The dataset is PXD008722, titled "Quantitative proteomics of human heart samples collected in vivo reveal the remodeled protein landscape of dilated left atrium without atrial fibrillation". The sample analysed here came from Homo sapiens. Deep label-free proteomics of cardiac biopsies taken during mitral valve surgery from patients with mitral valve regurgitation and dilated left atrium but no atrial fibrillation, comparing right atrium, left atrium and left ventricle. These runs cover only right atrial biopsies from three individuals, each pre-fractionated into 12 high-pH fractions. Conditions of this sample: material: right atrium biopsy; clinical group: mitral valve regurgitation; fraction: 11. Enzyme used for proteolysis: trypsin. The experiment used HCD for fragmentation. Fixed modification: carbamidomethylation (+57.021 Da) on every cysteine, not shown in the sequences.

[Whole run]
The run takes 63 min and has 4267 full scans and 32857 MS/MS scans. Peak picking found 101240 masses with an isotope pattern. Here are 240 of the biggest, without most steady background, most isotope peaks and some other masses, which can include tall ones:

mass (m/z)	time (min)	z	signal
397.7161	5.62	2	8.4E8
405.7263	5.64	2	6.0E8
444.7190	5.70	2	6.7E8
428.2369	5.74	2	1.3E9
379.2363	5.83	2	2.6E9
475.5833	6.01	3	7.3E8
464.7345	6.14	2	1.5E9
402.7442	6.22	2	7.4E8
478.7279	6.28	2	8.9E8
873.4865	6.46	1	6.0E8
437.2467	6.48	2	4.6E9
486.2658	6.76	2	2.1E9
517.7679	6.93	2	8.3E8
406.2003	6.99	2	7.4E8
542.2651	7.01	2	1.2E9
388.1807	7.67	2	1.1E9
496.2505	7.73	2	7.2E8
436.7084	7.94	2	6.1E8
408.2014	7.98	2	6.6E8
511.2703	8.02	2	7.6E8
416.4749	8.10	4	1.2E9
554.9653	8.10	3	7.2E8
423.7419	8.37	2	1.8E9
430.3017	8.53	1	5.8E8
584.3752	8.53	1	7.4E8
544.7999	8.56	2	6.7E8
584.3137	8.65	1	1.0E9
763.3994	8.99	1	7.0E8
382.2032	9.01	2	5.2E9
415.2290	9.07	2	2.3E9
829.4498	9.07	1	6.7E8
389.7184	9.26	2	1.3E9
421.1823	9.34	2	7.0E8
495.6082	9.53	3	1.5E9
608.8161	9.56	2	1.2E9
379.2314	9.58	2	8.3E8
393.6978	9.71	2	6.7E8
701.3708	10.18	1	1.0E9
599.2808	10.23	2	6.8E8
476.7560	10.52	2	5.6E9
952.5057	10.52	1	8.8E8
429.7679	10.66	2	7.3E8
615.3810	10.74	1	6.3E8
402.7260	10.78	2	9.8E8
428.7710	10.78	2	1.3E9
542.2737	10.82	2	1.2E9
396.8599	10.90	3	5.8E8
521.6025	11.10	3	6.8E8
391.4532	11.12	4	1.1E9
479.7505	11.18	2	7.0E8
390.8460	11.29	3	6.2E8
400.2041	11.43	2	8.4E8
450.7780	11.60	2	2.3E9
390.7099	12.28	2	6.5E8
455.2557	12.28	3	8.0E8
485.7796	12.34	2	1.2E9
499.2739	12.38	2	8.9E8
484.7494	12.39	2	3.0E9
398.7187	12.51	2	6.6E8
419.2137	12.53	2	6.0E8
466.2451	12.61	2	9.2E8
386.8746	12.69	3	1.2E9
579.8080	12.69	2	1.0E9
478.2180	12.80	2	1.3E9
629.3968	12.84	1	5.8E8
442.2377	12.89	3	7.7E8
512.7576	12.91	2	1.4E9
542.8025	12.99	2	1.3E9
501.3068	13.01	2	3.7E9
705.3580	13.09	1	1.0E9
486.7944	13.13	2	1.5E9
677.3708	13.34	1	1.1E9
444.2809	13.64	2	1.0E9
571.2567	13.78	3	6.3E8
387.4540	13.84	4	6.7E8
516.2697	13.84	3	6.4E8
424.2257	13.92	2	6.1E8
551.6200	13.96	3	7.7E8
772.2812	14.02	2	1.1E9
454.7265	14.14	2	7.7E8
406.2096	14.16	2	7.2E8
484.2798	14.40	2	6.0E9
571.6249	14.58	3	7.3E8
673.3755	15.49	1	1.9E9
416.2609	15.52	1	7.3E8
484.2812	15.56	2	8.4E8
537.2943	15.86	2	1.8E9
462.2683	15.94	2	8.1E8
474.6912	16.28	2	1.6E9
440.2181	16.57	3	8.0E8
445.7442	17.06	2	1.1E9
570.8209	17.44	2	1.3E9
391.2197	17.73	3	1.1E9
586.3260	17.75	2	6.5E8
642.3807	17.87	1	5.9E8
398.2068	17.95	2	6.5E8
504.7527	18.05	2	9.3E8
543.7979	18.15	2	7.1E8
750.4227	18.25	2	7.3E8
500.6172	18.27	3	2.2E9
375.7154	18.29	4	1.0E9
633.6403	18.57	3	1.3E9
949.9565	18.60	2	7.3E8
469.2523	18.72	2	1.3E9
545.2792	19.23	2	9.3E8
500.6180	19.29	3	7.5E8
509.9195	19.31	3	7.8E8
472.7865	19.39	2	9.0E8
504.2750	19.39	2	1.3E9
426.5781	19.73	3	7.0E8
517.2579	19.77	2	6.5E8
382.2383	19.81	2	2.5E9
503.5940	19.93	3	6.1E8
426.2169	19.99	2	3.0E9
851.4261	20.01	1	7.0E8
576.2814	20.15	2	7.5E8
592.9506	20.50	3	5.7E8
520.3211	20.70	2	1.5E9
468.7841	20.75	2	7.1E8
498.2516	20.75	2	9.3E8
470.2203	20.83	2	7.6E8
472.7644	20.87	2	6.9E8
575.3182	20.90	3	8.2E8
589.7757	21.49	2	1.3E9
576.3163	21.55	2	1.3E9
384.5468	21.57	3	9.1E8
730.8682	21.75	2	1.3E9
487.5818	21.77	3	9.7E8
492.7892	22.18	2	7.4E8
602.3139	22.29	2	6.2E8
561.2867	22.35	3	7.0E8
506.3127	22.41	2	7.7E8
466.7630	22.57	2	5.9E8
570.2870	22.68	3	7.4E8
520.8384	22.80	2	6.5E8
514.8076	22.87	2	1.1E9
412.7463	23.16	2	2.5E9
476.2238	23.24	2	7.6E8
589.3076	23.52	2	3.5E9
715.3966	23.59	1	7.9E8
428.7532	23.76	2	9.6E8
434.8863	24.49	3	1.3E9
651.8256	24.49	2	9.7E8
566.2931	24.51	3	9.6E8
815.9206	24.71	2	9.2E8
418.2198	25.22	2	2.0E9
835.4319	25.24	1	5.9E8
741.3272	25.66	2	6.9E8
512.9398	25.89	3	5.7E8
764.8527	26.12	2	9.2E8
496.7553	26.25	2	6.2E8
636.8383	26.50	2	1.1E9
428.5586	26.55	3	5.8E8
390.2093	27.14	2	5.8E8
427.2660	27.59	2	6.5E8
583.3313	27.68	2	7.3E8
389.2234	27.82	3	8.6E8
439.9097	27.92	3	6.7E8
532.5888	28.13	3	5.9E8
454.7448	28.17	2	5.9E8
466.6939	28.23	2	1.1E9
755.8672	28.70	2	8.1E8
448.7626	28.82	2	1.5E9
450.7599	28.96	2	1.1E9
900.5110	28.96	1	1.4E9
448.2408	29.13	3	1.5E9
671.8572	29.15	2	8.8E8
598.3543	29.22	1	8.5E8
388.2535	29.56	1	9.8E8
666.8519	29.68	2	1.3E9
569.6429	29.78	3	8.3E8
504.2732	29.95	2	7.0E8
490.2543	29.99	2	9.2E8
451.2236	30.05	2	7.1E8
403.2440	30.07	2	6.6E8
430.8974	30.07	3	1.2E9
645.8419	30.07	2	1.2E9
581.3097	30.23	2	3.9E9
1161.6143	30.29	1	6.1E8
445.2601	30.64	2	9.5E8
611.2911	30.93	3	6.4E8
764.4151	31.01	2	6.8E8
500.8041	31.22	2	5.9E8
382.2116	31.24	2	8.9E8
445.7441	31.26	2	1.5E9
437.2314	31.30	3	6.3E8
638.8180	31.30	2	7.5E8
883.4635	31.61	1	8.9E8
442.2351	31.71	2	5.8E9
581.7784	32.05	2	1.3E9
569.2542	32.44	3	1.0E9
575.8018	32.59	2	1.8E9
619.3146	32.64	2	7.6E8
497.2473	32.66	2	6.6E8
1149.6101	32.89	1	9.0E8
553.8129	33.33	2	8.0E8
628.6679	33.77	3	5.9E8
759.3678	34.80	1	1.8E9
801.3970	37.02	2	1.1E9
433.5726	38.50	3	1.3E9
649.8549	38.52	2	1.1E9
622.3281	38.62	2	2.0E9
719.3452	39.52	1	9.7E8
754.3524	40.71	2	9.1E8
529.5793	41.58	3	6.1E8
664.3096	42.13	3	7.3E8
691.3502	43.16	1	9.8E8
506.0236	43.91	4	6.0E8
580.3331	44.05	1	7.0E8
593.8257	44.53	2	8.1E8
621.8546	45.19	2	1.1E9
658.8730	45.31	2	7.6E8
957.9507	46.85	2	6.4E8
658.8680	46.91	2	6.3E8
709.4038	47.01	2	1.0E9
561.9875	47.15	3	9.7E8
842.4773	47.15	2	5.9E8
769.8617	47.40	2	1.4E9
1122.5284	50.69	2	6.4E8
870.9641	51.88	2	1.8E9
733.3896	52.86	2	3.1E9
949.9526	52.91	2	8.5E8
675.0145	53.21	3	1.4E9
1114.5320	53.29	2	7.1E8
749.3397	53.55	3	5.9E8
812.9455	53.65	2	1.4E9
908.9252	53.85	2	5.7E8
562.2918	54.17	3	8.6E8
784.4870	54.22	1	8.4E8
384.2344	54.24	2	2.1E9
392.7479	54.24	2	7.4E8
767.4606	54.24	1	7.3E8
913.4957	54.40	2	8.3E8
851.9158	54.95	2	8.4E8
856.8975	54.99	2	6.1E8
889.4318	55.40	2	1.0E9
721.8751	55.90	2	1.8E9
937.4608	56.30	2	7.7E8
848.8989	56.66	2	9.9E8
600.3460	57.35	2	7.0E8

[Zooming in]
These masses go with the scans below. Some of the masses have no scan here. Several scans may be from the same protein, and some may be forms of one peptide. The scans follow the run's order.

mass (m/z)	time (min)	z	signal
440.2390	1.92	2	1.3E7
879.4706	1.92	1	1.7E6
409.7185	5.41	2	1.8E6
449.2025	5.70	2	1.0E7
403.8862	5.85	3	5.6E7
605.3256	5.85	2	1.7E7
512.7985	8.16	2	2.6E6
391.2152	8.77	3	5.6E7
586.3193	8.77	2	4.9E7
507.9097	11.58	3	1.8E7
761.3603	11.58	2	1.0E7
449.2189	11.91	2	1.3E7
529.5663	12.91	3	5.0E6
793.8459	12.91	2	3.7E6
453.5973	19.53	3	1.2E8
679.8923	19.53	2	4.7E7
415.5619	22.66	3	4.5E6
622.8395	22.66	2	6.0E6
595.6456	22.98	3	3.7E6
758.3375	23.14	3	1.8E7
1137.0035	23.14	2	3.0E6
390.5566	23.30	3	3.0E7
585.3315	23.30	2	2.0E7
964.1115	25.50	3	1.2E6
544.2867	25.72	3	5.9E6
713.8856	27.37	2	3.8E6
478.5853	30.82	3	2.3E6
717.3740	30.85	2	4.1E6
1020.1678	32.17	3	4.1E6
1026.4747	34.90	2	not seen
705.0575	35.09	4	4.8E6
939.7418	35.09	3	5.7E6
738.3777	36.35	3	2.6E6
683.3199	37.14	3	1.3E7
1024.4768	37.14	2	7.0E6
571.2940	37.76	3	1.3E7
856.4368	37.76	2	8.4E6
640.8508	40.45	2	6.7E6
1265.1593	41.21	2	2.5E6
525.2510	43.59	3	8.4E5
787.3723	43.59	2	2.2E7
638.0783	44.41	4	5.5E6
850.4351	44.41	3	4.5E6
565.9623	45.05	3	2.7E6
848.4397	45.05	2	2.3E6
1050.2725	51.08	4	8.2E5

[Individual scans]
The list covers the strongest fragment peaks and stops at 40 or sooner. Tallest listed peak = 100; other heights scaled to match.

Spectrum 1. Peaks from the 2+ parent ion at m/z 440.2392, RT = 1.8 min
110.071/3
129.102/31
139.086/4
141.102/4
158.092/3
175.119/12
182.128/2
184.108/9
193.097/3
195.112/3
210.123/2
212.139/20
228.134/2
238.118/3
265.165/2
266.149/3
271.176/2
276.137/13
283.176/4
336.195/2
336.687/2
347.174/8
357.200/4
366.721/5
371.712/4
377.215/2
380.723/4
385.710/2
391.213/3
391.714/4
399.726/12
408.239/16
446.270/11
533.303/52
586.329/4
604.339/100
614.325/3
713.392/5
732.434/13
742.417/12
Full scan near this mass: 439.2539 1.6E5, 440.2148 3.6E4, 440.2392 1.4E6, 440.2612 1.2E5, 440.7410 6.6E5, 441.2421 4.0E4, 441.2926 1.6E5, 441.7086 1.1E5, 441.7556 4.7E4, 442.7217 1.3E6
What it could be:
1. M[Oxidation]KASGTLR | very strong
Source protein: Large ribosomal subunit protein eL20 (RPL18A, Q02543)
Ion assignments:
- 604.339: y6+
- 533.303: y5+
- 212.139: b2-CH4SO+
- 408.239: parent-CH4SO++
- 732.434: y7+
- 276.137: b2+
- 175.119: y1+
- 446.270: y4+
- 347.174: b3+
- 366.721: y7++
- 283.176: b3-CH4SO+
- 586.329: y6-H2O+
- 158.092: y1-NH3+
- 271.176: y2-NH3+

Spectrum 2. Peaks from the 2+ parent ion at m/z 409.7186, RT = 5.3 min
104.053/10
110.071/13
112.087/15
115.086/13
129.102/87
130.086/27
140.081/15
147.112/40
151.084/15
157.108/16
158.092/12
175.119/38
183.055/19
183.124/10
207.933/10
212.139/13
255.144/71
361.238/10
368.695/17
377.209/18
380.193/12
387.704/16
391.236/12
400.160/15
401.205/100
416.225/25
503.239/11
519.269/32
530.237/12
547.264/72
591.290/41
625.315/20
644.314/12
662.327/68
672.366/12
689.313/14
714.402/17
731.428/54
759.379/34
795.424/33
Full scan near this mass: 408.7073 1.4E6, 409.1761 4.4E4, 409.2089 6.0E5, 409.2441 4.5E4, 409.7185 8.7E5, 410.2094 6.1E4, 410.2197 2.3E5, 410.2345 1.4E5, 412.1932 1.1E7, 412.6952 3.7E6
What it could be:
1. RASTMPR | very strong
Source protein: Pre-mRNA-splicing factor RBM22 (RBM22, Q9NW64)
Ion assignments:
- 401.205: parent-NH3++
- 547.264: b5+
- 255.144: y2-NH3+
- 662.327: y6+
- 591.290: y5+
- 175.119: y1+
- 519.269: a5+
- 416.225: b4+
- 157.108: y1-H2O+
- 112.087: imm. R-NH3
- 644.314: b6+
- 158.092: y1-NH3+
- 530.237: b5-NH3+
- 104.053: imm. M

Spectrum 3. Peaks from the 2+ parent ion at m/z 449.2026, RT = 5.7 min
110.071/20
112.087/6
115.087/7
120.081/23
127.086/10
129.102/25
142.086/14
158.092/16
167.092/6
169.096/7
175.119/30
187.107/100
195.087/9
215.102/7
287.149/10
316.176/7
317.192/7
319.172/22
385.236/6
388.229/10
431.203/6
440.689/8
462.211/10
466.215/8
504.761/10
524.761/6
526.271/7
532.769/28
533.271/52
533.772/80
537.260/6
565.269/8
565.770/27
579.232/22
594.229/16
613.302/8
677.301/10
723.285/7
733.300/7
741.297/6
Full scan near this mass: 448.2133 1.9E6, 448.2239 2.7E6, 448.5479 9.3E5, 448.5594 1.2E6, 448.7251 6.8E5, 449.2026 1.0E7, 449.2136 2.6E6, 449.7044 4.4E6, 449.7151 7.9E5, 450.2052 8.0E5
What it could be:
1. FRCDSGR | strong
Source protein: Complement component C6 (C6, P13671)
Ion assignments:
- 175.119: y1+
- 120.081: imm. F
- 319.172: y3+
- 579.232: b4+
- 158.092: y1-NH3+
- 594.229: y5+
- 287.149: b2-NH3+
- 440.689: parent-NH3++
- 723.285: b6+
- 733.300: y6-NH3+
- 112.087: imm. R-NH3

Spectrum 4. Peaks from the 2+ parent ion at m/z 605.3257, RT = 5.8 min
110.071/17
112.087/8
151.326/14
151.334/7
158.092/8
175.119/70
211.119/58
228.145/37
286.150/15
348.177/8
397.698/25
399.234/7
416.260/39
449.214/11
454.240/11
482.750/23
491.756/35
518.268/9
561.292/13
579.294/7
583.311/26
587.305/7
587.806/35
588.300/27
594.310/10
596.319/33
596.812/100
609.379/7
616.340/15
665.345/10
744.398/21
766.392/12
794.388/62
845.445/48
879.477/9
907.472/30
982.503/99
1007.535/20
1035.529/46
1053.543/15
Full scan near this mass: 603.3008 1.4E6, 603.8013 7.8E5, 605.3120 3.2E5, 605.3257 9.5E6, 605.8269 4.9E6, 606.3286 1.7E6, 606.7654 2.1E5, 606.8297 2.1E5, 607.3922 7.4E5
What it could be:
1. ARHTQAELQR | very strong
Source protein: Laminin subunit beta-2 (LAMB2, P55268)
Ion assignments:
- 596.812: parent-NH3++
- 982.503: y8+
- 175.119: y1+
- 794.388: b7+
- 211.119: b2-NH3+
- 845.445: y7+
- 1035.529: b9+
- 416.260: y3+
- 228.145: b2+
- 491.756: y8++
- 596.319: parent-H2O++
- 907.472: b8+
- 397.698: b7++
- 482.750: y8-H2O++
- 744.398: y6+
- 1007.535: a9+
- 110.071: imm. H
- 616.340: y5+
- 286.150: y2-NH3+
- 561.292: y9-NH3++
- 766.392: a7+
- 454.240: b8++
- 594.310: b5+
- 665.345: b6+
- 879.477: a8+
- 518.268: b9++
- 158.092: y1-NH3+
- 112.087: imm. R-NH3
- 348.177: b3-NH3+
- 399.234: y3-NH3+

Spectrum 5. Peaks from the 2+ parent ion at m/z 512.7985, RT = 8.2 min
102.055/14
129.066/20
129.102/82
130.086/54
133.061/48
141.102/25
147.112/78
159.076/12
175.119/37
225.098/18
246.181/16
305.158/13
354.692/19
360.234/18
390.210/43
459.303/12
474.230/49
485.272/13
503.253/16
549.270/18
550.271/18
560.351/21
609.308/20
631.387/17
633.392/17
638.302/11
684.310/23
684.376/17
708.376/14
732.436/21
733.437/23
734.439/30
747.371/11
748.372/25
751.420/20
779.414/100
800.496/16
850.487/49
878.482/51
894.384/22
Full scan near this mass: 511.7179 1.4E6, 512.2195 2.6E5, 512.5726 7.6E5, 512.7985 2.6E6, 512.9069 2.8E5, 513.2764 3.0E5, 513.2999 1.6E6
What it could be:
1. SHIRDVAVK | very strong
Source protein: SH3 and PX domain-containing protein 2A (SH3PXD2A, Q5TCZ1) (or a close relative)
Ion assignments:
- 779.414: b7+
- 129.102: y1-H2O+
- 147.112: y1+
- 130.086: y1-NH3+
- 878.482: b8+
- 850.487: a8+
- 390.210: b7++
- 609.308: b5+
- 751.420: a7+
- 354.692: b6++
- 225.098: b2+
- 800.496: y7+
- 246.181: y2+
- 708.376: b6+
- 305.158: b5++

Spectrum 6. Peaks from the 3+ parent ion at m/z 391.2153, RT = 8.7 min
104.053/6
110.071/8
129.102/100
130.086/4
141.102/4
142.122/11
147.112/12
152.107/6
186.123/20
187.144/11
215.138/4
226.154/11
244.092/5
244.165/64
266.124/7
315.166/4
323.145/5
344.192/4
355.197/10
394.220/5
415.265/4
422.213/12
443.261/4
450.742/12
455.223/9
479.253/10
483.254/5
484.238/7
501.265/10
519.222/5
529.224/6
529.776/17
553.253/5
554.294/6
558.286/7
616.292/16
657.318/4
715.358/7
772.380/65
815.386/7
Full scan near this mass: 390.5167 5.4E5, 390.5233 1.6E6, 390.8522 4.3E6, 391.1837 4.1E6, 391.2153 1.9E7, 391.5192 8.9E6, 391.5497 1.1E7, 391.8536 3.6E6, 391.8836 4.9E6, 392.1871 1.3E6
What it could be:
1. LTGKGVDQEPK | very strong
Source protein: Cadherin-13 (CDH13, P55290)
Ion assignments:
- 129.102: y1-H2O+
- 772.380: y7+
- 244.165: y2+
- 186.123: int(GK)
- 529.776: y10++
- 616.292: y5+
- 147.112: y1+
- 450.742: y8++
- 187.144: a2+
- 226.154: y2-H2O+
- 501.265: y4+
- 355.197: y3-H2O+
- 479.253: y9++
- 715.358: y6+
- 484.238: y4-NH3+
- 244.092: int(DQ)
- 483.254: y4-H2O+
- 130.086: y1-NH3+
- 215.138: b2+
- 344.192: int(TGKG)

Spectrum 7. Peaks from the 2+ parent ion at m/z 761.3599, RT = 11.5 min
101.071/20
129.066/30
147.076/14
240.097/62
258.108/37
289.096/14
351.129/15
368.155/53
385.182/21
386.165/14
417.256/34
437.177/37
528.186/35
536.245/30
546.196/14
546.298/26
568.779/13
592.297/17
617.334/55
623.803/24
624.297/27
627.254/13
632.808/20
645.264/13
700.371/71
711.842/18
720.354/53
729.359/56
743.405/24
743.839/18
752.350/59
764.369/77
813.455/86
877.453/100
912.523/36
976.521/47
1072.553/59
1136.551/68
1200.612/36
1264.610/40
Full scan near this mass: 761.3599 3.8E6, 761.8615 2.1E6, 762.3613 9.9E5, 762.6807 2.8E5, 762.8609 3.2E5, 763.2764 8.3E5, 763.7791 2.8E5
What it could be:
1. EQQCVIM[Oxidation]AENRK | very strong
Source protein: Plasminogen (PLG, P00747) (or a close relative)
Ion assignments:
- 877.453: y7+
- 813.455: y7-CH4SO+
- 764.369: y6+
- 700.371: y6-CH4SO+
- 1136.551: y9+
- 240.097: b2-H2O+
- 1072.553: y9-CH4SO+
- 752.350: parent-H2O++
- 729.359: parent-CH4SO++
- 617.334: y5+
- 368.155: b3-H2O+
- 976.521: y8+
- 1264.610: y10+
- 258.108: b2+
- 912.523: y8-CH4SO+
- 1200.612: y10-CH4SO+
- 528.186: b4-H2O+
- 417.256: y3+
- 624.297: y10-NH3++
- 546.298: y4+
- 623.803: y10-H2O++
- 101.071: imm. Q
- 632.808: y10++
- 546.196: b4+
- 386.165: b3+
- 289.096: int(QC)
- 627.254: b5-H2O+
- 568.779: y9++
- 645.264: b5+

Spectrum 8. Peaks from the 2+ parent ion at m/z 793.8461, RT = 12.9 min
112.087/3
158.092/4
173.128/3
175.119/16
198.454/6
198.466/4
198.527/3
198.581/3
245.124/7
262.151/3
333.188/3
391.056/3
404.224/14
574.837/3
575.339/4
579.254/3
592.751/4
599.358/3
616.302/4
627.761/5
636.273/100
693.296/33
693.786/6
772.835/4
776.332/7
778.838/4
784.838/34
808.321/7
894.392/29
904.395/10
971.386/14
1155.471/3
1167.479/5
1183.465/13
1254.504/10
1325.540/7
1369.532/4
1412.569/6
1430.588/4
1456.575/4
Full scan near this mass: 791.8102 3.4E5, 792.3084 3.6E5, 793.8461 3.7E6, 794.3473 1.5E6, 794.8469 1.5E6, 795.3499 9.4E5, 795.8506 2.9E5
What it could be:
1. LSDSGRYDCEAASR | very strong
Source protein: Neural cell adhesion molecule 2 (NCAM2, O15394)
Ion assignments:
- 636.273: y11++
- 784.838: parent-H2O++
- 693.296: y6+
- 894.392: b8+
- 175.119: y1+
- 404.224: y4+
- 971.386: y8+
- 1183.465: b10+
- 1254.504: b11+
- 245.124: y2-NH3+
- 808.321: y7+
- 1325.540: b12+
- 1412.569: b13+
- 693.786: y12++
- 1167.479: y10-NH3+
- 627.761: b11++
- 616.302: b6+
- 158.092: y1-NH3+
- 1369.532: y12-NH3+
- 1456.575: y13-NH3+
- 262.151: y2+
- 173.128: a2+
- 333.188: y3+
- 1155.471: a10+
- 112.087: imm. R-NH3

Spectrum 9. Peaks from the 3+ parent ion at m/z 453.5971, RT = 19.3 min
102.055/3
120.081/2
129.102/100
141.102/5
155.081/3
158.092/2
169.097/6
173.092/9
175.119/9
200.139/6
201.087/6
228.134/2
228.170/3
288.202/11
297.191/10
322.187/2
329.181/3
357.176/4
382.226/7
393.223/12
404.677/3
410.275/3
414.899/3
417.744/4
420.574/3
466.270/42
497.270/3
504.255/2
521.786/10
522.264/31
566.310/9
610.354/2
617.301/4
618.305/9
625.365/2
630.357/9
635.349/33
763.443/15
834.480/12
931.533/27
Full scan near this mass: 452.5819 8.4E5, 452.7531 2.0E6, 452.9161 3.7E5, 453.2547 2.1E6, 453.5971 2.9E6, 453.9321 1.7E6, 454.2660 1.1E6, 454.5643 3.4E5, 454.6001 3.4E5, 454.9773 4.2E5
What it could be:
1. VKAEPAKIEAFR | very strong
Source protein: Phosphoglycerate kinase 1 (PGK1, P00558)
Ion assignments:
- 466.270: y8++
- 635.349: y5+
- 522.264: y4+
- 931.533: y8+
- 763.443: y6+
- 393.223: y3+
- 834.480: y7+
- 521.786: y9-H2O++
- 297.191: int(PAK)
- 630.357: y11++
- 175.119: y1+
- 173.092: int(AE-CO)
- 566.310: y10++
- 382.226: y6++
- 200.139: int(KA)
- 169.097: int(PA)
- 201.087: int(AE)
- 141.102: b3-H2O++
- 417.744: y7++
- 228.170: b2+
- 410.275: int(PAKI)
- 329.181: int(KAE)
- 420.574: y11+++
- 102.055: imm. E
- 120.081: imm. F
- 504.255: y4-H2O+
- 322.187: y2+
- 610.354: int(PAKIEA)
- 158.092: y1-NH3+

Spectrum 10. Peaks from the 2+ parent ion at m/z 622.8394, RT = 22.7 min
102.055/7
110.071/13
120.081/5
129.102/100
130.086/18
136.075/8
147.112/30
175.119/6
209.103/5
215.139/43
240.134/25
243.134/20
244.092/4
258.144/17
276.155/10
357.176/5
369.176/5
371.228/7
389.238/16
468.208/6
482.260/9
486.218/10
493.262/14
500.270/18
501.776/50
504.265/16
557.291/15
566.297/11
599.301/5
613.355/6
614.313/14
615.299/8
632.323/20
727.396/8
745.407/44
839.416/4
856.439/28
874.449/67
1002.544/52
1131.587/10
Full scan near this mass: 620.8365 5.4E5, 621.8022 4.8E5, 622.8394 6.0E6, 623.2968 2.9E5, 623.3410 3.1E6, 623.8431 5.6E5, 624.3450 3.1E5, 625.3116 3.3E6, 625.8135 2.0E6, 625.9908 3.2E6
What it could be:
1. LEKEIQDLEK | very strong
Source protein: Palmdelphin (PALMD, Q9NP74)
Ion assignments:
- 129.102: y1-H2O+
- 874.449: y7+
- 1002.544: y8+
- 501.776: y8++
- 745.407: y6+
- 215.139: a2+
- 147.112: y1+
- 856.439: b7+
- 243.134: b2+
- 632.323: y5+
- 130.086: y1-NH3+
- 500.270: b4+
- 258.144: y2-H2O+
- 389.238: y3+
- 504.265: y4+
- 557.291: y9-H2O++
- 614.313: y5-H2O+
- 493.262: y8-NH3++
- 566.297: y9++
- 1131.587: y9+
- 486.218: int(EIQD)
- 276.155: y2+
- 482.260: b4-H2O+
- 727.396: y6-H2O+
- 615.299: y5-NH3+
- 102.055: imm. E
- 371.228: b3+
- 613.355: b5+
- 357.176: int(IQD)
- 244.092: int(QD)
- 839.416: b7-NH3+

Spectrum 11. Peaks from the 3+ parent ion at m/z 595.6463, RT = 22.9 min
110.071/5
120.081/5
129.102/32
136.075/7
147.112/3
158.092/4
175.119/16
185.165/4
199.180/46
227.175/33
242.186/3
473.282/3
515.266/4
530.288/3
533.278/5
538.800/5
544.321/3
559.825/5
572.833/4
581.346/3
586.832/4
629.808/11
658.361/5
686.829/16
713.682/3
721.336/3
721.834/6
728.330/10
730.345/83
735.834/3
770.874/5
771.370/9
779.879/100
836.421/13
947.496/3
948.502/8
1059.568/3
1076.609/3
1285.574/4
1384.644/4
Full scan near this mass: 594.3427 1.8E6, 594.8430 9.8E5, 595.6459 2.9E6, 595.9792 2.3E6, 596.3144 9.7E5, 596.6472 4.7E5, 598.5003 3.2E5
What it could be:
1. LLVSNANQTVPDRSDR | strong
Source protein: E3 ubiquitin-protein ligase RNF146 (RNF146, Q9NTX7)
Ion assignments:
- 779.879: y14++
- 730.345: y13++
- 199.180: a2+
- 227.175: b2+
- 686.829: y12++
- 175.119: y1+
- 836.421: y15++
- 629.808: y11++
- 728.330: y6-NH3+
- 771.370: y14-NH3++
- 721.834: y13-NH3++
- 770.874: y14-H2O++
- 533.278: y4+
- 158.092: y1-NH3+
- 515.266: y4-H2O+
- 721.336: y13-H2O++

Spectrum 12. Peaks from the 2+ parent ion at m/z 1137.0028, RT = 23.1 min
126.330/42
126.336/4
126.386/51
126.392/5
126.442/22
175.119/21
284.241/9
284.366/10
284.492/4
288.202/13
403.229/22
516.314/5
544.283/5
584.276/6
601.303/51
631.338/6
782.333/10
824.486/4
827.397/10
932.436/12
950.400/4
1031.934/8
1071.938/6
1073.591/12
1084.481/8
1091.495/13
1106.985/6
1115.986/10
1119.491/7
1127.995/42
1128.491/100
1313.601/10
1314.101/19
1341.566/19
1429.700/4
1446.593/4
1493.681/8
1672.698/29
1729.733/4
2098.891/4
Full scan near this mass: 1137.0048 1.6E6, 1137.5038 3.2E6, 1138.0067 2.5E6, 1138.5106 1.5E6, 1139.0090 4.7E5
What it could be:
1. LPYGGQCRPCPCPEGPGSQR | strong
Source protein: Laminin subunit beta-2 (LAMB2, P55268)
Ion assignments:
- 1128.491: parent-NH3++
- 601.303: y6+
- 1127.995: parent-H2O++
- 1672.698: b14+
- 175.119: y1+
- 1341.566: y12+
- 932.436: b8+
- 827.397: y8+
- 1031.934: y18++
- 1084.481: y10+
- 1071.938: y19-NH3++
- 584.276: y6-NH3+
- 544.283: y5+
- 1446.593: b12+
- 950.400: y17++
- 2098.891: b19+
- 1729.733: b15+

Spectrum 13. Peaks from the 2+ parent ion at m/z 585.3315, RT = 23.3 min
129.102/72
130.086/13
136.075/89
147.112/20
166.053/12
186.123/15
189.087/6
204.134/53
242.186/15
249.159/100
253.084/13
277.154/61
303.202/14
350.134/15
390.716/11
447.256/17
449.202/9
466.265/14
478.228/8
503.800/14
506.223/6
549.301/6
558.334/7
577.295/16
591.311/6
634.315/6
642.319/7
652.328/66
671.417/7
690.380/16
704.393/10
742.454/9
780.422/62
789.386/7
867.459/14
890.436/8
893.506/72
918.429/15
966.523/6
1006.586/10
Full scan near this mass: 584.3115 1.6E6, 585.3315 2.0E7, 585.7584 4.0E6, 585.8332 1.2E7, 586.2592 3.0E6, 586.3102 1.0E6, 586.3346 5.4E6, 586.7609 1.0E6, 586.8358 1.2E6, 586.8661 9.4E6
What it could be:
1. YLLKGEYVGK | very strong
Source protein: Cadherin-5 (CDH5, P33151)
Ion assignments:
- 249.159: a2+
- 136.075: imm. Y
- 893.506: y8+
- 129.102: y1-H2O+
- 652.328: y6+
- 780.422: y7+
- 277.154: b2+
- 204.134: y2+
- 147.112: y1+
- 447.256: y8++
- 577.295: y5-H2O+
- 242.186: int(LK)
- 350.134: int(GEY)
- 186.123: y2-H2O+
- 466.265: y4+
- 503.800: y9++
- 303.202: y3+
- 867.459: b7+
- 130.086: y1-NH3+
- 390.716: y7++
- 1006.586: y9+
- 704.393: b6+
- 449.202: int(GEYV)
- 478.228: int(KGEY)
- 966.523: b8+
- 634.315: y6-H2O+

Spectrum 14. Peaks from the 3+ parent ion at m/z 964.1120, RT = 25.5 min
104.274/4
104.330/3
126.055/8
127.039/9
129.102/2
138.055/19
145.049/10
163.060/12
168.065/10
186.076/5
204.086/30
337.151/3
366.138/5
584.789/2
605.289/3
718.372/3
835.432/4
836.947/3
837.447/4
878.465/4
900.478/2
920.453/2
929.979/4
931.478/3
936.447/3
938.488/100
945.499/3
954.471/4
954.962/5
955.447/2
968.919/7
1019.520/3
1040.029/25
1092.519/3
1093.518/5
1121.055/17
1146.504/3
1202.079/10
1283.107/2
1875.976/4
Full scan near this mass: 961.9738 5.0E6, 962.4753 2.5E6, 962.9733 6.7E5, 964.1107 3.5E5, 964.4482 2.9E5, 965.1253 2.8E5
What it could be:
1. SARN[Glycan:HexNAc2Hex5]VTVNILNDQTK isolated at M+1 | strong
Source protein: Delta-sarcoglycan (SGCD, Q92629)
Ion assignments:
- 938.488: b9-NH3+
- 204.086: oxonium HexNAc
- 1040.029: Y2++
- 138.055: oxonium HexNAc fragment
- 1121.055: Y3++
- 168.065: oxonium HexNAc-2H2O
- 1202.079: Y4++
- 186.076: oxonium HexNAc-H2O
- 366.138: oxonium HexHexNAc
- 1875.976: Y1+
- 837.447: Y0++ isotope
- 718.372: y6+
- 836.947: Y0++
- 605.289: y5+
- 945.499: y8+
- 1283.107: Y5++
- 129.102: y1-H2O+

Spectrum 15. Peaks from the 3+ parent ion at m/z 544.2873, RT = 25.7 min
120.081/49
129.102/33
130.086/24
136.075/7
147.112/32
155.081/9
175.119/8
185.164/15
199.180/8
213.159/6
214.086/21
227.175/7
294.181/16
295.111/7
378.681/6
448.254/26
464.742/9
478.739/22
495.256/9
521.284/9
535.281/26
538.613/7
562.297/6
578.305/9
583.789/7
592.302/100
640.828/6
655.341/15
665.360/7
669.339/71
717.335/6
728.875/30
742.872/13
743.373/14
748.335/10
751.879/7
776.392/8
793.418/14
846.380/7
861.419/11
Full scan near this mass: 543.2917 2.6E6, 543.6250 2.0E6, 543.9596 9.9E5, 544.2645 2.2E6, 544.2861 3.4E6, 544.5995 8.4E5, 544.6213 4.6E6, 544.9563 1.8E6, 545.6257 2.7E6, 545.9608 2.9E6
What it could be:
1. RRCPGESLINPGFK | very strong
Source protein: Protein PAXX (PAXX, Q9BUH6)
Ion assignments:
- 592.302: b10++
- 669.339: b12++
- 120.081: imm. F
- 129.102: y1-H2O+
- 147.112: y1+
- 728.875: y13-H2O++
- 448.254: y4+
- 535.281: b9++
- 130.086: y1-NH3+
- 478.739: b8++
- 294.181: y2+
- 743.373: b13++ isotope
- 742.872: b13++
- 155.081: int(PG)
- 199.180: int(LI-CO)
- 583.789: b10-NH3++
- 227.175: int(LI)
- 538.613: parent-NH3+++
- 562.297: y5+
- 640.828: b11++
- 378.681: b6++

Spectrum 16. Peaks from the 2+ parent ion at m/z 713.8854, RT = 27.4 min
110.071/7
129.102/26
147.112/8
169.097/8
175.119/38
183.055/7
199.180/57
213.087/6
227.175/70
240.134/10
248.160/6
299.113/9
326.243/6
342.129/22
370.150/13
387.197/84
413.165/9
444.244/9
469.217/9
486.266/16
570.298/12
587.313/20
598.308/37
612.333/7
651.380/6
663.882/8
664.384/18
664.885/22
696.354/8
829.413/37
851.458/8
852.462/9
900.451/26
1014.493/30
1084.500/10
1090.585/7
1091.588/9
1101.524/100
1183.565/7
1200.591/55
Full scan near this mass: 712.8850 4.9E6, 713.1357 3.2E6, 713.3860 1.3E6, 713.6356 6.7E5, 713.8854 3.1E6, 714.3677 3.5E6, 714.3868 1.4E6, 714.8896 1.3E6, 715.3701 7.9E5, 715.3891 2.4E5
What it could be:
1. LLVSNANQTVPDR | very strong
Source protein: E3 ubiquitin-protein ligase RNF146 (RNF146, Q9NTX7)
Ion assignments:
- 1101.524: y10+
- 387.197: y3+
- 227.175: b2+
- 199.180: a2+
- 1200.591: y11+
- 175.119: y1+
- 829.413: y7+
- 1014.493: y9+
- 900.451: y8+
- 587.313: y5+
- 486.266: y4+
- 1084.500: y10-NH3+
- 1183.565: y11-NH3+
- 326.243: b3+
- 213.087: int(PD)

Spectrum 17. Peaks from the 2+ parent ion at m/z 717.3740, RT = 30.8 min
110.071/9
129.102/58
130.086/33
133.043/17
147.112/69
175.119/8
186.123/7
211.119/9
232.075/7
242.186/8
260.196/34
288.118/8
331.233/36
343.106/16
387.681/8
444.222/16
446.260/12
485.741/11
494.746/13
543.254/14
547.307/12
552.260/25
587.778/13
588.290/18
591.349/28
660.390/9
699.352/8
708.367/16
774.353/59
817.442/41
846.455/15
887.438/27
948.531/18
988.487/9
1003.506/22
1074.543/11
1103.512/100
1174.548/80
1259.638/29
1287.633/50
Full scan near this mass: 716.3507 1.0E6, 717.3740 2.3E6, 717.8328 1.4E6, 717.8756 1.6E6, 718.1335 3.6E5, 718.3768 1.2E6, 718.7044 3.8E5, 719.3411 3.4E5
What it could be:
1. ARCTVGEITDALK | very strong
Source protein: Methylmalonyl-CoA mutase, mitochondrial (MMUT, P22033)
Ion assignments:
- 1103.512: b10+
- 1174.548: b11+
- 147.112: y1+
- 774.353: b7+
- 129.102: y1-H2O+
- 1287.633: b12+
- 331.233: y3+
- 260.196: y2+
- 130.086: y1-NH3+
- 1259.638: a12+
- 887.438: b8+
- 552.260: b10++
- 588.290: b5+
- 133.043: imm. C(cam)
- 708.367: parent-H2O++
- 444.222: b8++
- 846.455: y8+
- 543.254: b10-H2O++
- 587.778: b11++
- 494.746: b9++
- 547.307: y5+
- 446.260: y4+
- 485.741: b9-H2O++
- 660.390: y6+
- 988.487: b9+
- 211.119: b2-NH3+
- 242.186: y2-H2O+
- 288.118: int(TDA)
- 387.681: b7++

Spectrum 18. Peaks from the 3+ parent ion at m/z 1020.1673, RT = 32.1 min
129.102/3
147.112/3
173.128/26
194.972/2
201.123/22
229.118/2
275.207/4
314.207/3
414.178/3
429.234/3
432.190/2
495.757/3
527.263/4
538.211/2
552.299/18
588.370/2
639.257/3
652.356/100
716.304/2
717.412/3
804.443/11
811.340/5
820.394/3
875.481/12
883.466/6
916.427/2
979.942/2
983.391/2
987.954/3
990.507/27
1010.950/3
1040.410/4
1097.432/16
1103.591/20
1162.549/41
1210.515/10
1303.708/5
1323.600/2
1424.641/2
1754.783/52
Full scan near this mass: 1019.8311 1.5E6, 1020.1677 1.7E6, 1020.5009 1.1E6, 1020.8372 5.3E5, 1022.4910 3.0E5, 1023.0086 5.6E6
What it could be:
1. ALMDEVVKATSRGCITIIGGGDTATCCAK isolated at M+3 | strong
Source protein: Phosphoglycerate kinase 1 (PGK1, P00558)
Ion assignments:
- 1754.783: y17+
- 201.123: y2-NH3+
- 1097.432: y11+
- 1210.515: y12+
- 811.340: y7+
- 1040.410: y10+
- 639.257: y5+
- 147.112: y1+
- 129.102: y1-H2O+
- 538.211: y4+
- 1323.600: y13+
- 983.391: y9+
- 432.190: int(GCIT)
- 1424.641: y14+

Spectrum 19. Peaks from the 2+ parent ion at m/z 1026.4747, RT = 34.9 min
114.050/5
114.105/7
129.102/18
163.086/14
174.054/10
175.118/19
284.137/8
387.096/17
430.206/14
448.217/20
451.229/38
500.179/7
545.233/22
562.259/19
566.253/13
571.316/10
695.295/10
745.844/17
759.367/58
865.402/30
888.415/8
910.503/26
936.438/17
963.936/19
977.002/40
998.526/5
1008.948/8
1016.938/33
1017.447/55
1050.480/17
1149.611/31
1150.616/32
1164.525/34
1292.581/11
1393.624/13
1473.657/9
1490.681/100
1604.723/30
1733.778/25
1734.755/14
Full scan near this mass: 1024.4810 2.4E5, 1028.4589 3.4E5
What it could be:
1. KW[Trp->Kynurenin]ENPTQNNAGLEDFER | strong
Source protein: cAMP-dependent protein kinase catalytic subunit beta (PRKACB, P22694)
Ion assignments:
- 1490.681: y13+
- 451.229: y3+
- 1164.525: y10+
- 865.402: y7+
- 1604.723: y14+
- 1733.778: y15+
- 545.233: b4-NH3+
- 448.217: b3+
- 175.118: y1+
- 562.259: b4+
- 745.844: y13++
- 936.438: y8+
- 1050.480: y9+
- 430.206: b3-H2O+
- 566.253: y4+
- 1393.624: y12+
- 1292.581: y11+
- 695.295: y5+
- 1473.657: y13-NH3+
- 888.415: b7+

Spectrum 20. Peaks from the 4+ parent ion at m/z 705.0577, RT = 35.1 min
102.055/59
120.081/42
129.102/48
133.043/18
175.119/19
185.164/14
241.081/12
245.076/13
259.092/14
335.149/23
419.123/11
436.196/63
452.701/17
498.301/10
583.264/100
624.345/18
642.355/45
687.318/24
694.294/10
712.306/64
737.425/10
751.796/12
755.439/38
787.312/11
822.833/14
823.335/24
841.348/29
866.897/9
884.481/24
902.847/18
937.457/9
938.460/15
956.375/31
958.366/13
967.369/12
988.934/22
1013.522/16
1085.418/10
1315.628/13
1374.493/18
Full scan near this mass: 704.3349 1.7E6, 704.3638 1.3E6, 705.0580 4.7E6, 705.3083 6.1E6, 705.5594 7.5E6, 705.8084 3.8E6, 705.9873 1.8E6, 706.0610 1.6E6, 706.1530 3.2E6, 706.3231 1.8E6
What it could be:
1. KQLGAGSIEECAAKCEEDEEFTCR | very strong
Source protein: Plasminogen (PLG, P00747)
Ion assignments:
- 583.264: y4+
- 712.306: y5+
- 436.196: y3+
- 102.055: imm. E
- 642.355: b7+
- 120.081: b2-H2O++
- 755.439: b8+
- 956.375: y7+
- 841.348: y6+
- 884.481: b9+
- 823.335: y6-H2O+
- 335.149: y2+
- 988.934: b18++
- 175.119: y1+
- 624.345: b7-H2O+
- 902.847: y14++
- 133.043: imm. C(cam)
- 1374.493: y10+
- 1013.522: b10+
- 822.833: y13++
- 259.092: int(EE)
- 1315.628: b13+
- 958.366: y15-H2O++
- 245.076: int(ED)
- 967.369: y15++
- 241.081: int(EE-H2O)
- 751.796: y11++
- 787.312: y12++
- 419.123: int(EEC)
- 498.301: b5+
- 1085.418: y8+
- 694.294: y5-H2O+
- 737.425: b8-H2O+
- 866.897: b16++

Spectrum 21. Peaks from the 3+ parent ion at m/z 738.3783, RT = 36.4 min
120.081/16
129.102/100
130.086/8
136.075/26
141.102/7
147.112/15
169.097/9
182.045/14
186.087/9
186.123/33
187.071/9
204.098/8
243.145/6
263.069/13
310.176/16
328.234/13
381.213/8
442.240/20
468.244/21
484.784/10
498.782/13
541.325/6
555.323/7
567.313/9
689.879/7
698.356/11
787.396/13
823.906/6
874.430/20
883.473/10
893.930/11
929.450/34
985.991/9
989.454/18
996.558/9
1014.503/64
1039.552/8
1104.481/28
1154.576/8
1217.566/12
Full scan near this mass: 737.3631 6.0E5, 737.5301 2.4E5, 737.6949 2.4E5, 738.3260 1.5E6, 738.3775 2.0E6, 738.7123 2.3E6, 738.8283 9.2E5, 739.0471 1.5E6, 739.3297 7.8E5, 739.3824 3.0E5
What it could be:
1. GKGIAGRQDILDDSGYVSAYK | very strong
Source protein: Tubulin polymerization-promoting protein family member 3 (TPPP3, Q9BW30)
Ion assignments:
- 129.102: y1-H2O+
- 1014.503: y19++
- 929.450: y17++
- 186.123: b2+
- 1104.481: y10+
- 136.075: imm. Y
- 468.244: y4+
- 874.430: y8+
- 442.240: b9++
- 989.454: y9+
- 310.176: y2+
- 147.112: y1+
- 787.396: y7+
- 498.782: b10++
- 1217.566: y11+
- 893.930: y16++
- 883.473: b9+
- 169.097: b2-NH3+
- 996.558: b10+
- 567.313: y5+
- 985.991: y18++
- 381.213: y3+
- 130.086: y1-NH3+
- 555.323: b11++
- 243.145: b3+
- 823.906: b16++

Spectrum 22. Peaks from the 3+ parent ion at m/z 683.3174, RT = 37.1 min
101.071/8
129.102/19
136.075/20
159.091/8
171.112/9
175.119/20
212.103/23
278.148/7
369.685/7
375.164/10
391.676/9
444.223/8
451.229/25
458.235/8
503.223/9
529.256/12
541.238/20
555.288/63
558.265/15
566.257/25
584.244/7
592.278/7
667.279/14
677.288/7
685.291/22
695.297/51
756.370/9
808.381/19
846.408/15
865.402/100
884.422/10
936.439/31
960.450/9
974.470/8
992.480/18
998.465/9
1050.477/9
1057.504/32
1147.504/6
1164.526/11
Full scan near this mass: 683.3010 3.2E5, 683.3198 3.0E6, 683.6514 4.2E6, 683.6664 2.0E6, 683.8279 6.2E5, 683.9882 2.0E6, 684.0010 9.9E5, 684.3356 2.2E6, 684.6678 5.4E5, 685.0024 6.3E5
Compared with scan 19, this peptide measures about 4.00 Da lighter. Shared peaks include scan 19's y1+, y3+, y4+, y5+, y7+, y8+, y9+ and y10+. Moved by the same mass: that scan's b3+ to 444.223, b4+ to 558.265, b7+ to 884.422.
What it could be:
1. KWENPTQNNAGLEDFER | very strong
Source protein: cAMP-dependent protein kinase catalytic subunit beta (PRKACB, P22694)
Ion assignments:
- 865.402: y7+
- 695.297: y5+
- 936.439: y8+
- 451.229: y3+
- 566.257: y4+
- 212.103: int(NP)
- 175.119: y1+
- 541.238: b4-NH3+
- 808.381: y6+
- 558.265: b4+
- 1164.526: y10+
- 884.422: b7+
- 998.465: b8+
- 756.370: b6+
- 171.112: int(GL)
- 1050.477: y9+
- 444.223: b3+
- 159.091: imm. W
- 101.071: imm. Q
- 592.278: b10++
- 369.685: b6-H2O++
- 677.288: y5-H2O+
- 1147.504: y10-NH3+

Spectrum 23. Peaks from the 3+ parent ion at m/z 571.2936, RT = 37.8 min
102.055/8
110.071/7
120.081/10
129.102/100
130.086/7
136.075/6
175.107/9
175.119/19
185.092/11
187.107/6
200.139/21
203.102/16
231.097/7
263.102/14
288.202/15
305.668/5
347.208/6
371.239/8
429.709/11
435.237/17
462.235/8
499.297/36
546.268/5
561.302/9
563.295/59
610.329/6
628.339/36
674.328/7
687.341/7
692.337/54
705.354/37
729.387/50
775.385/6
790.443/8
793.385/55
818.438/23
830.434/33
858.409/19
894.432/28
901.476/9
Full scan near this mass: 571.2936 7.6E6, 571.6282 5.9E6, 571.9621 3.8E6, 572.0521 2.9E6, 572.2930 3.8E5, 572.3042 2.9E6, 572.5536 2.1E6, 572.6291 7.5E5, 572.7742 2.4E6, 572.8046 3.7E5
What it could be:
1. AKFDVSGLTTEQM[Oxidation]LR | very strong
Source protein: Exopolyphosphatase PRUNE1 (PRUNE1, Q86TP1)
Ion assignments:
- 563.295: y4+
- 793.385: y6+
- 692.337: y5+
- 729.387: y6-CH4SO+
- 705.354: b7+
- 628.339: y5-CH4SO+
- 499.297: y4-CH4SO+
- 830.434: y7-CH4SO+
- 894.432: y7+
- 818.438: b8+
- 200.139: b2+
- 175.119: y1+
- 435.237: y3+
- 203.102: int(TT)
- 288.202: y2+
- 263.102: int(FD)
- 185.092: int(TT-H2O)
- 120.081: imm. F
- 561.302: b5+
- 901.476: b9-H2O+
- 175.107: int(TT-CO)
- 790.443: a8+
- 462.235: b4+
- 102.055: imm. E
- 371.239: y3-CH4SO+
- 231.097: int(TE)
- 674.328: y5-H2O+
- 687.341: b7-H2O+
- 187.107: int(VS)
- 347.208: b3+
- 546.268: y4-NH3+

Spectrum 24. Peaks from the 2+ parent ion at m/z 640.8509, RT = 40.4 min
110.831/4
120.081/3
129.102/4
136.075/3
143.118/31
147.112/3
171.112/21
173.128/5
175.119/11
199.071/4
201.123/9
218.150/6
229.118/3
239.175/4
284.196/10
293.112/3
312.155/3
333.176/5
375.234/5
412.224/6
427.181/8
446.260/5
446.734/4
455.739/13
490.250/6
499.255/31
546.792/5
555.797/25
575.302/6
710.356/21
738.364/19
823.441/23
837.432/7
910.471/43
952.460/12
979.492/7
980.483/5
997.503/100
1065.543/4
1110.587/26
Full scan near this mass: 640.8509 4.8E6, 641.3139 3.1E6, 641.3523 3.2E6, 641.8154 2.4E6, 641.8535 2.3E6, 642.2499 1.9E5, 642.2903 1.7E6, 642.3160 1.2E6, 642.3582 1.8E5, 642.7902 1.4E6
What it could be:
1. LGISTFWSLEK | very weak
Source protein: Kinesin-like protein KIF14 (KIF14, Q15058), if the peptide is right
Ion assignments:
- 997.503: y8+
- 910.471: y7+
- 499.255: y8++
- 143.118: a2+
- 1110.587: y9+
- 555.797: y9++
- 171.112: b2+
- 455.739: y7++
- 284.196: b3+
- 201.123: int(IS)
- 979.492: y8-H2O+
- 490.250: y8-H2O++
- 575.302: y10-H2O++
- 173.128: int(IS-CO)
- 546.792: y9-H2O++
- 980.483: y8-NH3+
- 129.102: y1-H2O+
- 446.734: y7-H2O++
- 120.081: imm. F
- 147.112: y1+
Likely co-fragmented peptide: ESLDVYELDAK (2+, m/z 641.31): y2+ 218.150, y3+ 333.176, y4+ 446.260, y6+ 738.364, y7+ 837.432, y8+ 952.460, y9+ 1065.543

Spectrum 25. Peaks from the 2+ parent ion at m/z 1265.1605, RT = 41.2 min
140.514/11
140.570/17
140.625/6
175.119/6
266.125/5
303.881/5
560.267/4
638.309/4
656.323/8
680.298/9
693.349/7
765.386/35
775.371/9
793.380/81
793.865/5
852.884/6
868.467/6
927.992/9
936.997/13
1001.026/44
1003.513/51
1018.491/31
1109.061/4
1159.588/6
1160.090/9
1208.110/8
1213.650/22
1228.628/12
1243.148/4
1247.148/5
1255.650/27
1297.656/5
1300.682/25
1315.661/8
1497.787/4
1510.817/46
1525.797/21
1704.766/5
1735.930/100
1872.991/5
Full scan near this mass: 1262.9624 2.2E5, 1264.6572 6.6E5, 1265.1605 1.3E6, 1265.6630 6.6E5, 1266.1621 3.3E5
What it could be:
1. LPTTDGAHPQPISPIPGGVSSSGLSR isolated at M+1 | strong
Source protein: Endothelial cell-selective adhesion molecule (ESAM, Q96AP7)
Ion assignments:
- 1735.930: y18+
- 793.380: b8+
- 1003.513: y11+
- 1510.817: y16+
- 1001.026: y21++
- 765.386: a8+
- 1018.491: b10+
- 1255.650: parent-H2O++
- 1300.682: y14+
- 1213.650: y13+
- 1525.797: b15+
- 936.997: y19++
- 1228.628: b12+
- 1160.090: y24++ isotope
- 775.371: b8-H2O+
- 927.992: y19-H2O++
- 1315.661: b13+
- 656.323: b7+
- 1208.110: y25++
- 693.349: y7+
- 175.119: y1+
- 868.467: y18++
- 1159.588: y24++
- 1872.991: y19+
- 266.125: int(GAH)
- 1297.656: b13-H2O+
- 1109.061: y23++
- 638.309: b7-H2O+

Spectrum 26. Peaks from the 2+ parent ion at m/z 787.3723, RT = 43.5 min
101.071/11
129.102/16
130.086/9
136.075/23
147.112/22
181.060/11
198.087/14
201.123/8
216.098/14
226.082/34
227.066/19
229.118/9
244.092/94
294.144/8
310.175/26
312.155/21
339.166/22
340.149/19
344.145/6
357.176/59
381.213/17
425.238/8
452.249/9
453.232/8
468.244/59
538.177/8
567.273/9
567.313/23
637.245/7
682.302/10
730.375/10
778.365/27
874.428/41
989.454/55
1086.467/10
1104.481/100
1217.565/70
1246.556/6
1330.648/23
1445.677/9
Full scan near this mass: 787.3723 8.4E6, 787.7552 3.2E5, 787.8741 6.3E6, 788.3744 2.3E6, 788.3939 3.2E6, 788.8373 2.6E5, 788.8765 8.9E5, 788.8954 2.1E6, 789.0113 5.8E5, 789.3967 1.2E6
Relative to scan 21, the neutral mass is about 639.38 Da lighter. The peaks in common include scan 21's y2+, y3+, y4+, y5+, y8+, y9+, y10+ and y11+. Shifted by that mass: scan 21's b9+ to 244.092 (b2+ here), b10+ to 357.176 (b3+ here).
What it could be:
1. QDILDDSGYVSAYK | very strong
Source protein: Tubulin polymerization-promoting protein family member 3 (TPPP3, Q9BW30)
Ion assignments:
- 1104.481: y10+
- 244.092: b2+
- 1217.565: y11+
- 357.176: b3+
- 468.244: y4+
- 989.454: y9+
- 874.428: y8+
- 226.082: b2-H2O+
- 778.365: parent-H2O++
- 310.175: y2+
- 567.313: y5+
- 136.075: imm. Y
- 1330.648: y12+
- 339.166: b3-H2O+
- 147.112: y1+
- 340.149: b3-NH3+
- 227.066: b2-NH3+
- 381.213: y3+
- 129.102: y1-H2O+
- 216.098: a2+
- 101.071: a1+
- 1086.467: y10-H2O+
- 682.302: b6-H2O+
- 730.375: y6+
- 130.086: y1-NH3+
- 1445.677: y13+
- 229.118: int(DI)
- 567.273: b5-H2O+
- 452.249: b4-H2O+
- 201.123: int(DI-CO)
- 453.232: b4-NH3+
- 344.145: int(LDD)
- 1246.556: b12-H2O+

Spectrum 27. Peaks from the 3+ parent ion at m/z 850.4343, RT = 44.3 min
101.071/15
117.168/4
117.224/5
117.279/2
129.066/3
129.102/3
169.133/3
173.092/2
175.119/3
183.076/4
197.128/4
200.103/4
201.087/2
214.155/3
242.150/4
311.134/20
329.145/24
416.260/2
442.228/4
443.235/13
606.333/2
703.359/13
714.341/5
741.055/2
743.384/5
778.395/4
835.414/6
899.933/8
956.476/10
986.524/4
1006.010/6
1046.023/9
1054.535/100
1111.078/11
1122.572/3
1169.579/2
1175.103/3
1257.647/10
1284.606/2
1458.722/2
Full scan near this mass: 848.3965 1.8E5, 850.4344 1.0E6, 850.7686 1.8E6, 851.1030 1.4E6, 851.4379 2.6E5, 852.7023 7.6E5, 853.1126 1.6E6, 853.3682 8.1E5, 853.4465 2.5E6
What it could be:
1. EAQLPVIENKVCNRYEFLNGR | very strong
Source protein: Plasminogen (PLG, P00747)
Ion assignments:
- 1054.535: y8+
- 329.145: b3+
- 311.134: b3-H2O+
- 101.071: imm. Q
- 1111.078: y18++
- 956.476: y15++
- 1046.023: b17++
- 899.933: y14++
- 835.414: y13++
- 1006.010: y16++
- 714.341: y11++
- 197.128: int(PV)
- 183.076: b2-H2O+
- 242.150: int(QL)
- 442.228: b4+
- 200.103: int(AQ)
- 778.395: y12++
- 169.133: int(PV-CO)
- 175.119: y1+
- 1175.103: y19++
- 214.155: int(QL-CO)
- 741.055: y18+++
- 606.333: y5+
- 173.092: a2+
- 201.087: b2+

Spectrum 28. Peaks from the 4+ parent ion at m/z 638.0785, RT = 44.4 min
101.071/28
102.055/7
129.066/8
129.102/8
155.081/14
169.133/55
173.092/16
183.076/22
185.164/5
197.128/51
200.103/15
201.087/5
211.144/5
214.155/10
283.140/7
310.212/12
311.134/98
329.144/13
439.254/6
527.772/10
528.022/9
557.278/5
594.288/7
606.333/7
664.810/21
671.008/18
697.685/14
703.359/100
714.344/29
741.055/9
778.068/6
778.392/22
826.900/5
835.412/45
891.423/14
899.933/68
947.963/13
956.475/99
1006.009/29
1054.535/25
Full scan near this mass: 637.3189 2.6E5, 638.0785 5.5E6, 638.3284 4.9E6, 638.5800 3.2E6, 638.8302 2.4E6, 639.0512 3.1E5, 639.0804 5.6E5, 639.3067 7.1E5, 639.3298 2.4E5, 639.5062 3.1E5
Same neutral mass as scan 27, in a different charge state and at about the same time. Recurring here: that scan's y8+, y11++, y12++, y13++, y14++, y15++, y16++ and y18+++.
What it could be:
1. EAQLPVIENKVCNRYEFLNGR | very strong
Source protein: Plasminogen (PLG, P00747)
Ion assignments:
- 703.359: y17+++
- 956.475: y15++
- 311.134: b3-H2O+
- 899.933: y14++
- 169.133: int(PV-CO)
- 197.128: int(PV)
- 835.412: y13++
- 714.344: y11++
- 1006.009: y16++
- 101.071: imm. Q
- 1054.535: y8+
- 778.392: y12++
- 183.076: b2-H2O+
- 664.810: y10++
- 671.008: y16+++
- 173.092: a2+
- 200.103: int(AQ)
- 697.685: b17+++
- 891.423: y14-NH3++
- 329.144: b3+
- 947.963: y15-NH3++
- 310.212: int(LPV)
- 527.772: y8++
- 741.055: y18+++
- 102.055: a1+
- 606.333: y5+
- 439.254: int(PVIE)
- 557.278: y13+++
- 826.900: y13-NH3++
- 201.087: b2+
- 211.144: int(LP)

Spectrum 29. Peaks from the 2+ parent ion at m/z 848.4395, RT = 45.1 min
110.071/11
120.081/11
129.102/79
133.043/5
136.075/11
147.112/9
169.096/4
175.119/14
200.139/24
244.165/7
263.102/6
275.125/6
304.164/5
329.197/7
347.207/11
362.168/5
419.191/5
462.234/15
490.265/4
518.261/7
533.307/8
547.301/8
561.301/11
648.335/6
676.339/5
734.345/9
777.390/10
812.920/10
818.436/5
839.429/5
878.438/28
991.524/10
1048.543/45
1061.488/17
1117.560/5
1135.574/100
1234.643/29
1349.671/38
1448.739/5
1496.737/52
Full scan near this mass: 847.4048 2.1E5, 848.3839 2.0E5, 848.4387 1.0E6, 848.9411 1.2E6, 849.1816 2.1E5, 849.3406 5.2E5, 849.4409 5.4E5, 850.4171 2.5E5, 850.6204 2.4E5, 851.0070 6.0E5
Compared with scan 23, the neutral mass is about 15.99 Da lighter. Recurring here: that scan's b2+, b3+, b4+, b5+, b8+ and y1+. Shifted by that mass: that scan's y4+ to 547.301, y5+ to 676.339, y6+ to 777.390, y7+ to 878.438.
What it could be:
1. AKFDVSGLTTEQMLR | very strong
Source protein: Exopolyphosphatase PRUNE1 (PRUNE1, Q86TP1)
Ion assignments:
- 1135.574: y10+
- 1496.737: y13+
- 1048.543: y9+
- 1349.671: y12+
- 1234.643: y11+
- 878.438: y7+
- 200.139: b2+
- 462.234: b4+
- 175.119: y1+
- 347.207: b3+
- 120.081: imm. F
- 561.301: b5+
- 777.390: y6+
- 991.524: y8+
- 812.920: y14++
- 533.307: a5+
- 547.301: y4+
- 329.197: b3-H2O+
- 263.102: int(FD)
- 648.335: b6+
- 676.339: y5+
- 362.168: int(FDV)
- 1117.560: y10-H2O+
- 818.436: b8+
- 839.429: parent-H2O++
- 490.265: int(KFDV)

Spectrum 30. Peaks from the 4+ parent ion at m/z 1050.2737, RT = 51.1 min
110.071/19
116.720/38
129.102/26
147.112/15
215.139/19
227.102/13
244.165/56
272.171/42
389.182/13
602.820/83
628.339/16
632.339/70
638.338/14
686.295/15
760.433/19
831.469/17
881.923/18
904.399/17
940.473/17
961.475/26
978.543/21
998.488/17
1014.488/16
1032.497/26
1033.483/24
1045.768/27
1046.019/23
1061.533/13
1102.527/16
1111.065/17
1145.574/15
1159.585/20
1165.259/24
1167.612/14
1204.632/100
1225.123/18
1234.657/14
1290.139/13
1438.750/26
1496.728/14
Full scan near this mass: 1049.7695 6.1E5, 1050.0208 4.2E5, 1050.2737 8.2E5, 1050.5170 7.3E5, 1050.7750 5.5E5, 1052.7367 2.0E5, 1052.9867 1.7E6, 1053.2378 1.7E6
What it could be:
1. ELDSTGTPTGKESIVQVHIEVLDENDNAPEFAKPYQPK isolated at M+2 | strong
Source protein: Cadherin-5 (CDH5, P33151)
Ion assignments:
- 1204.632: y10+
- 602.820: y10++
- 632.339: y5+
- 244.165: y2+
- 129.102: y1-H2O+
- 978.543: y8+
- 215.139: a2+
- 110.071: imm. H
- 760.433: y6+
- 1225.123: b23++
- 940.473: b18++
- 831.469: y7+
- 1111.065: b21++
- 1102.527: y19++
- 686.295: b7-H2O+
- 147.112: y1+
- 1167.612: b22++
- 638.338: y11++
- 1496.728: b28++
- 1061.533: b20++
- 389.182: int(PYQ)
- 227.102: int(PE)

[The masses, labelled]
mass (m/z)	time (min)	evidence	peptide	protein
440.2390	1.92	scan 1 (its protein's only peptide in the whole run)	M[Oxidation]KASGTLR	RPL18A (rests on one peptide)
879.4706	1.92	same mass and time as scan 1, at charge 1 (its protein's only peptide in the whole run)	M[Oxidation]KASGTLR	RPL18A (rests on one peptide)
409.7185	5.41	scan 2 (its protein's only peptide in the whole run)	RASTMPR	RBM22 (rests on one peptide)
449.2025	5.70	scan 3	FRCDSGR	C6
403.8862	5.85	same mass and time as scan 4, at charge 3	ARHTQAELQR	LAMB2
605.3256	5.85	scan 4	ARHTQAELQR	LAMB2
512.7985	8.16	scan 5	SHIRDVAVK	SH3PXD2A (or a close relative)
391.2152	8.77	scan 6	LTGKGVDQEPK	CDH13
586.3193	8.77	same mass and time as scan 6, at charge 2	LTGKGVDQEPK	CDH13
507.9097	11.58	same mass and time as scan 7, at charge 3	EQQCVIM[Oxidation]AENRK	PLG (or a close relative)
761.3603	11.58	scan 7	EQQCVIM[Oxidation]AENRK	PLG (or a close relative)
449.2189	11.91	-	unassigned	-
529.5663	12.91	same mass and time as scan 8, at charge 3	LSDSGRYDCEAASR	NCAM2
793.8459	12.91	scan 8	LSDSGRYDCEAASR	NCAM2
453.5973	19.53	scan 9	VKAEPAKIEAFR	PGK1
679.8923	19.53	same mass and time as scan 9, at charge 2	VKAEPAKIEAFR	PGK1
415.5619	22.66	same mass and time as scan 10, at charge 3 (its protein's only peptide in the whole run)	LEKEIQDLEK	PALMD (rests on one peptide)
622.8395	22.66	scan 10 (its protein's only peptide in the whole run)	LEKEIQDLEK	PALMD (rests on one peptide)
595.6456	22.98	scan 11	LLVSNANQTVPDRSDR	RNF146
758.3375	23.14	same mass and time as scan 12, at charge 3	LPYGGQCRPCPCPEGPGSQR	LAMB2
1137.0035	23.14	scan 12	LPYGGQCRPCPCPEGPGSQR	LAMB2
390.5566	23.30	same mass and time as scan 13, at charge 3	YLLKGEYVGK	CDH5
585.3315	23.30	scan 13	YLLKGEYVGK	CDH5
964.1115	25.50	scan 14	SARN[Glycan:HexNAc2Hex5]VTVNILNDQTK isolated at M+1	SGCD
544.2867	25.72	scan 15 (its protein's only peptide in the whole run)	RRCPGESLINPGFK	PAXX (rests on one peptide)
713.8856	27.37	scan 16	LLVSNANQTVPDR	RNF146
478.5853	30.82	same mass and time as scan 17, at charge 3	ARCTVGEITDALK	MMUT
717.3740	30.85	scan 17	ARCTVGEITDALK	MMUT
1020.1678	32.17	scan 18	ALMDEVVKATSRGCITIIGGGDTATCCAK isolated at M+3	PGK1
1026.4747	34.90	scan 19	KW[Trp->Kynurenin]ENPTQNNAGLEDFER	PRKACB
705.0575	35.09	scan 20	KQLGAGSIEECAAKCEEDEEFTCR	PLG
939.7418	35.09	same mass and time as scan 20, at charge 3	KQLGAGSIEECAAKCEEDEEFTCR	PLG
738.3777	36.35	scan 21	GKGIAGRQDILDDSGYVSAYK	TPPP3
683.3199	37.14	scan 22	KWENPTQNNAGLEDFER	PRKACB
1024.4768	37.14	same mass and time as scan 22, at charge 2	KWENPTQNNAGLEDFER	PRKACB
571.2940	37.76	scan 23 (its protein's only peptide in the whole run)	AKFDVSGLTTEQM[Oxidation]LR	PRUNE1 (rests on one peptide)
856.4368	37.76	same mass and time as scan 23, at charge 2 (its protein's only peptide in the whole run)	AKFDVSGLTTEQM[Oxidation]LR	PRUNE1 (rests on one peptide)
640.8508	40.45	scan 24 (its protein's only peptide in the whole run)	LGISTFWSLEK (only a guess)	KIF14, if the peptide is right (rests on one peptide)
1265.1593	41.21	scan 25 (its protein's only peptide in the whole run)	LPTTDGAHPQPISPIPGGVSSSGLSR isolated at M+1	ESAM (rests on one peptide)
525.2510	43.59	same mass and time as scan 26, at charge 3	QDILDDSGYVSAYK	TPPP3
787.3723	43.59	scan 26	QDILDDSGYVSAYK	TPPP3
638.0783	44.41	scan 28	EAQLPVIENKVCNRYEFLNGR	PLG
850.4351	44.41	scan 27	EAQLPVIENKVCNRYEFLNGR	PLG
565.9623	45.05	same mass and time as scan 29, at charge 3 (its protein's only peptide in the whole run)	AKFDVSGLTTEQMLR	PRUNE1 (rests on one peptide)
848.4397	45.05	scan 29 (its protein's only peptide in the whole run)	AKFDVSGLTTEQMLR	PRUNE1 (rests on one peptide)
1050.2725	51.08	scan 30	ELDSTGTPTGKESIVQVHIEVLDENDNAPEFAKPYQPK isolated at M+2	CDH5

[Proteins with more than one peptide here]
- Scans 4 and 12: 2 peptides of Laminin subunit beta-2 (LAMB2, P55268). These scans cover residues 918-937 and 1456-1465 of its 1798 residues.
- Scans 7, 20, 27 and 28: 3 peptides of Plasminogen (PLG, P00747). These scans cover residues 39-62, 70-81 and 718-738 of its 810 residues. 1 of the peptides could also come from a close relative.
- Scans 9 and 18: 2 peptides of Phosphoglycerate kinase 1 (PGK1, P00558). These scans cover residues 140-151 and 354-382 of its 417 residues.
- Scans 11 and 16: 2 peptides of E3 ubiquitin-protein ligase RNF146 (RNF146, Q9NTX7). These scans cover residues 313-328 of its 359 residues.
- Scans 13 and 30: 2 peptides of Cadherin-5 (CDH5, P33151). These scans cover residues 82-91 and 449-486 of its 784 residues.
- Scans 21 and 26: 2 peptides of Tubulin polymerization-promoting protein family member 3 (TPPP3, Q9BW30). These scans cover residues 145-165 of its 176 residues.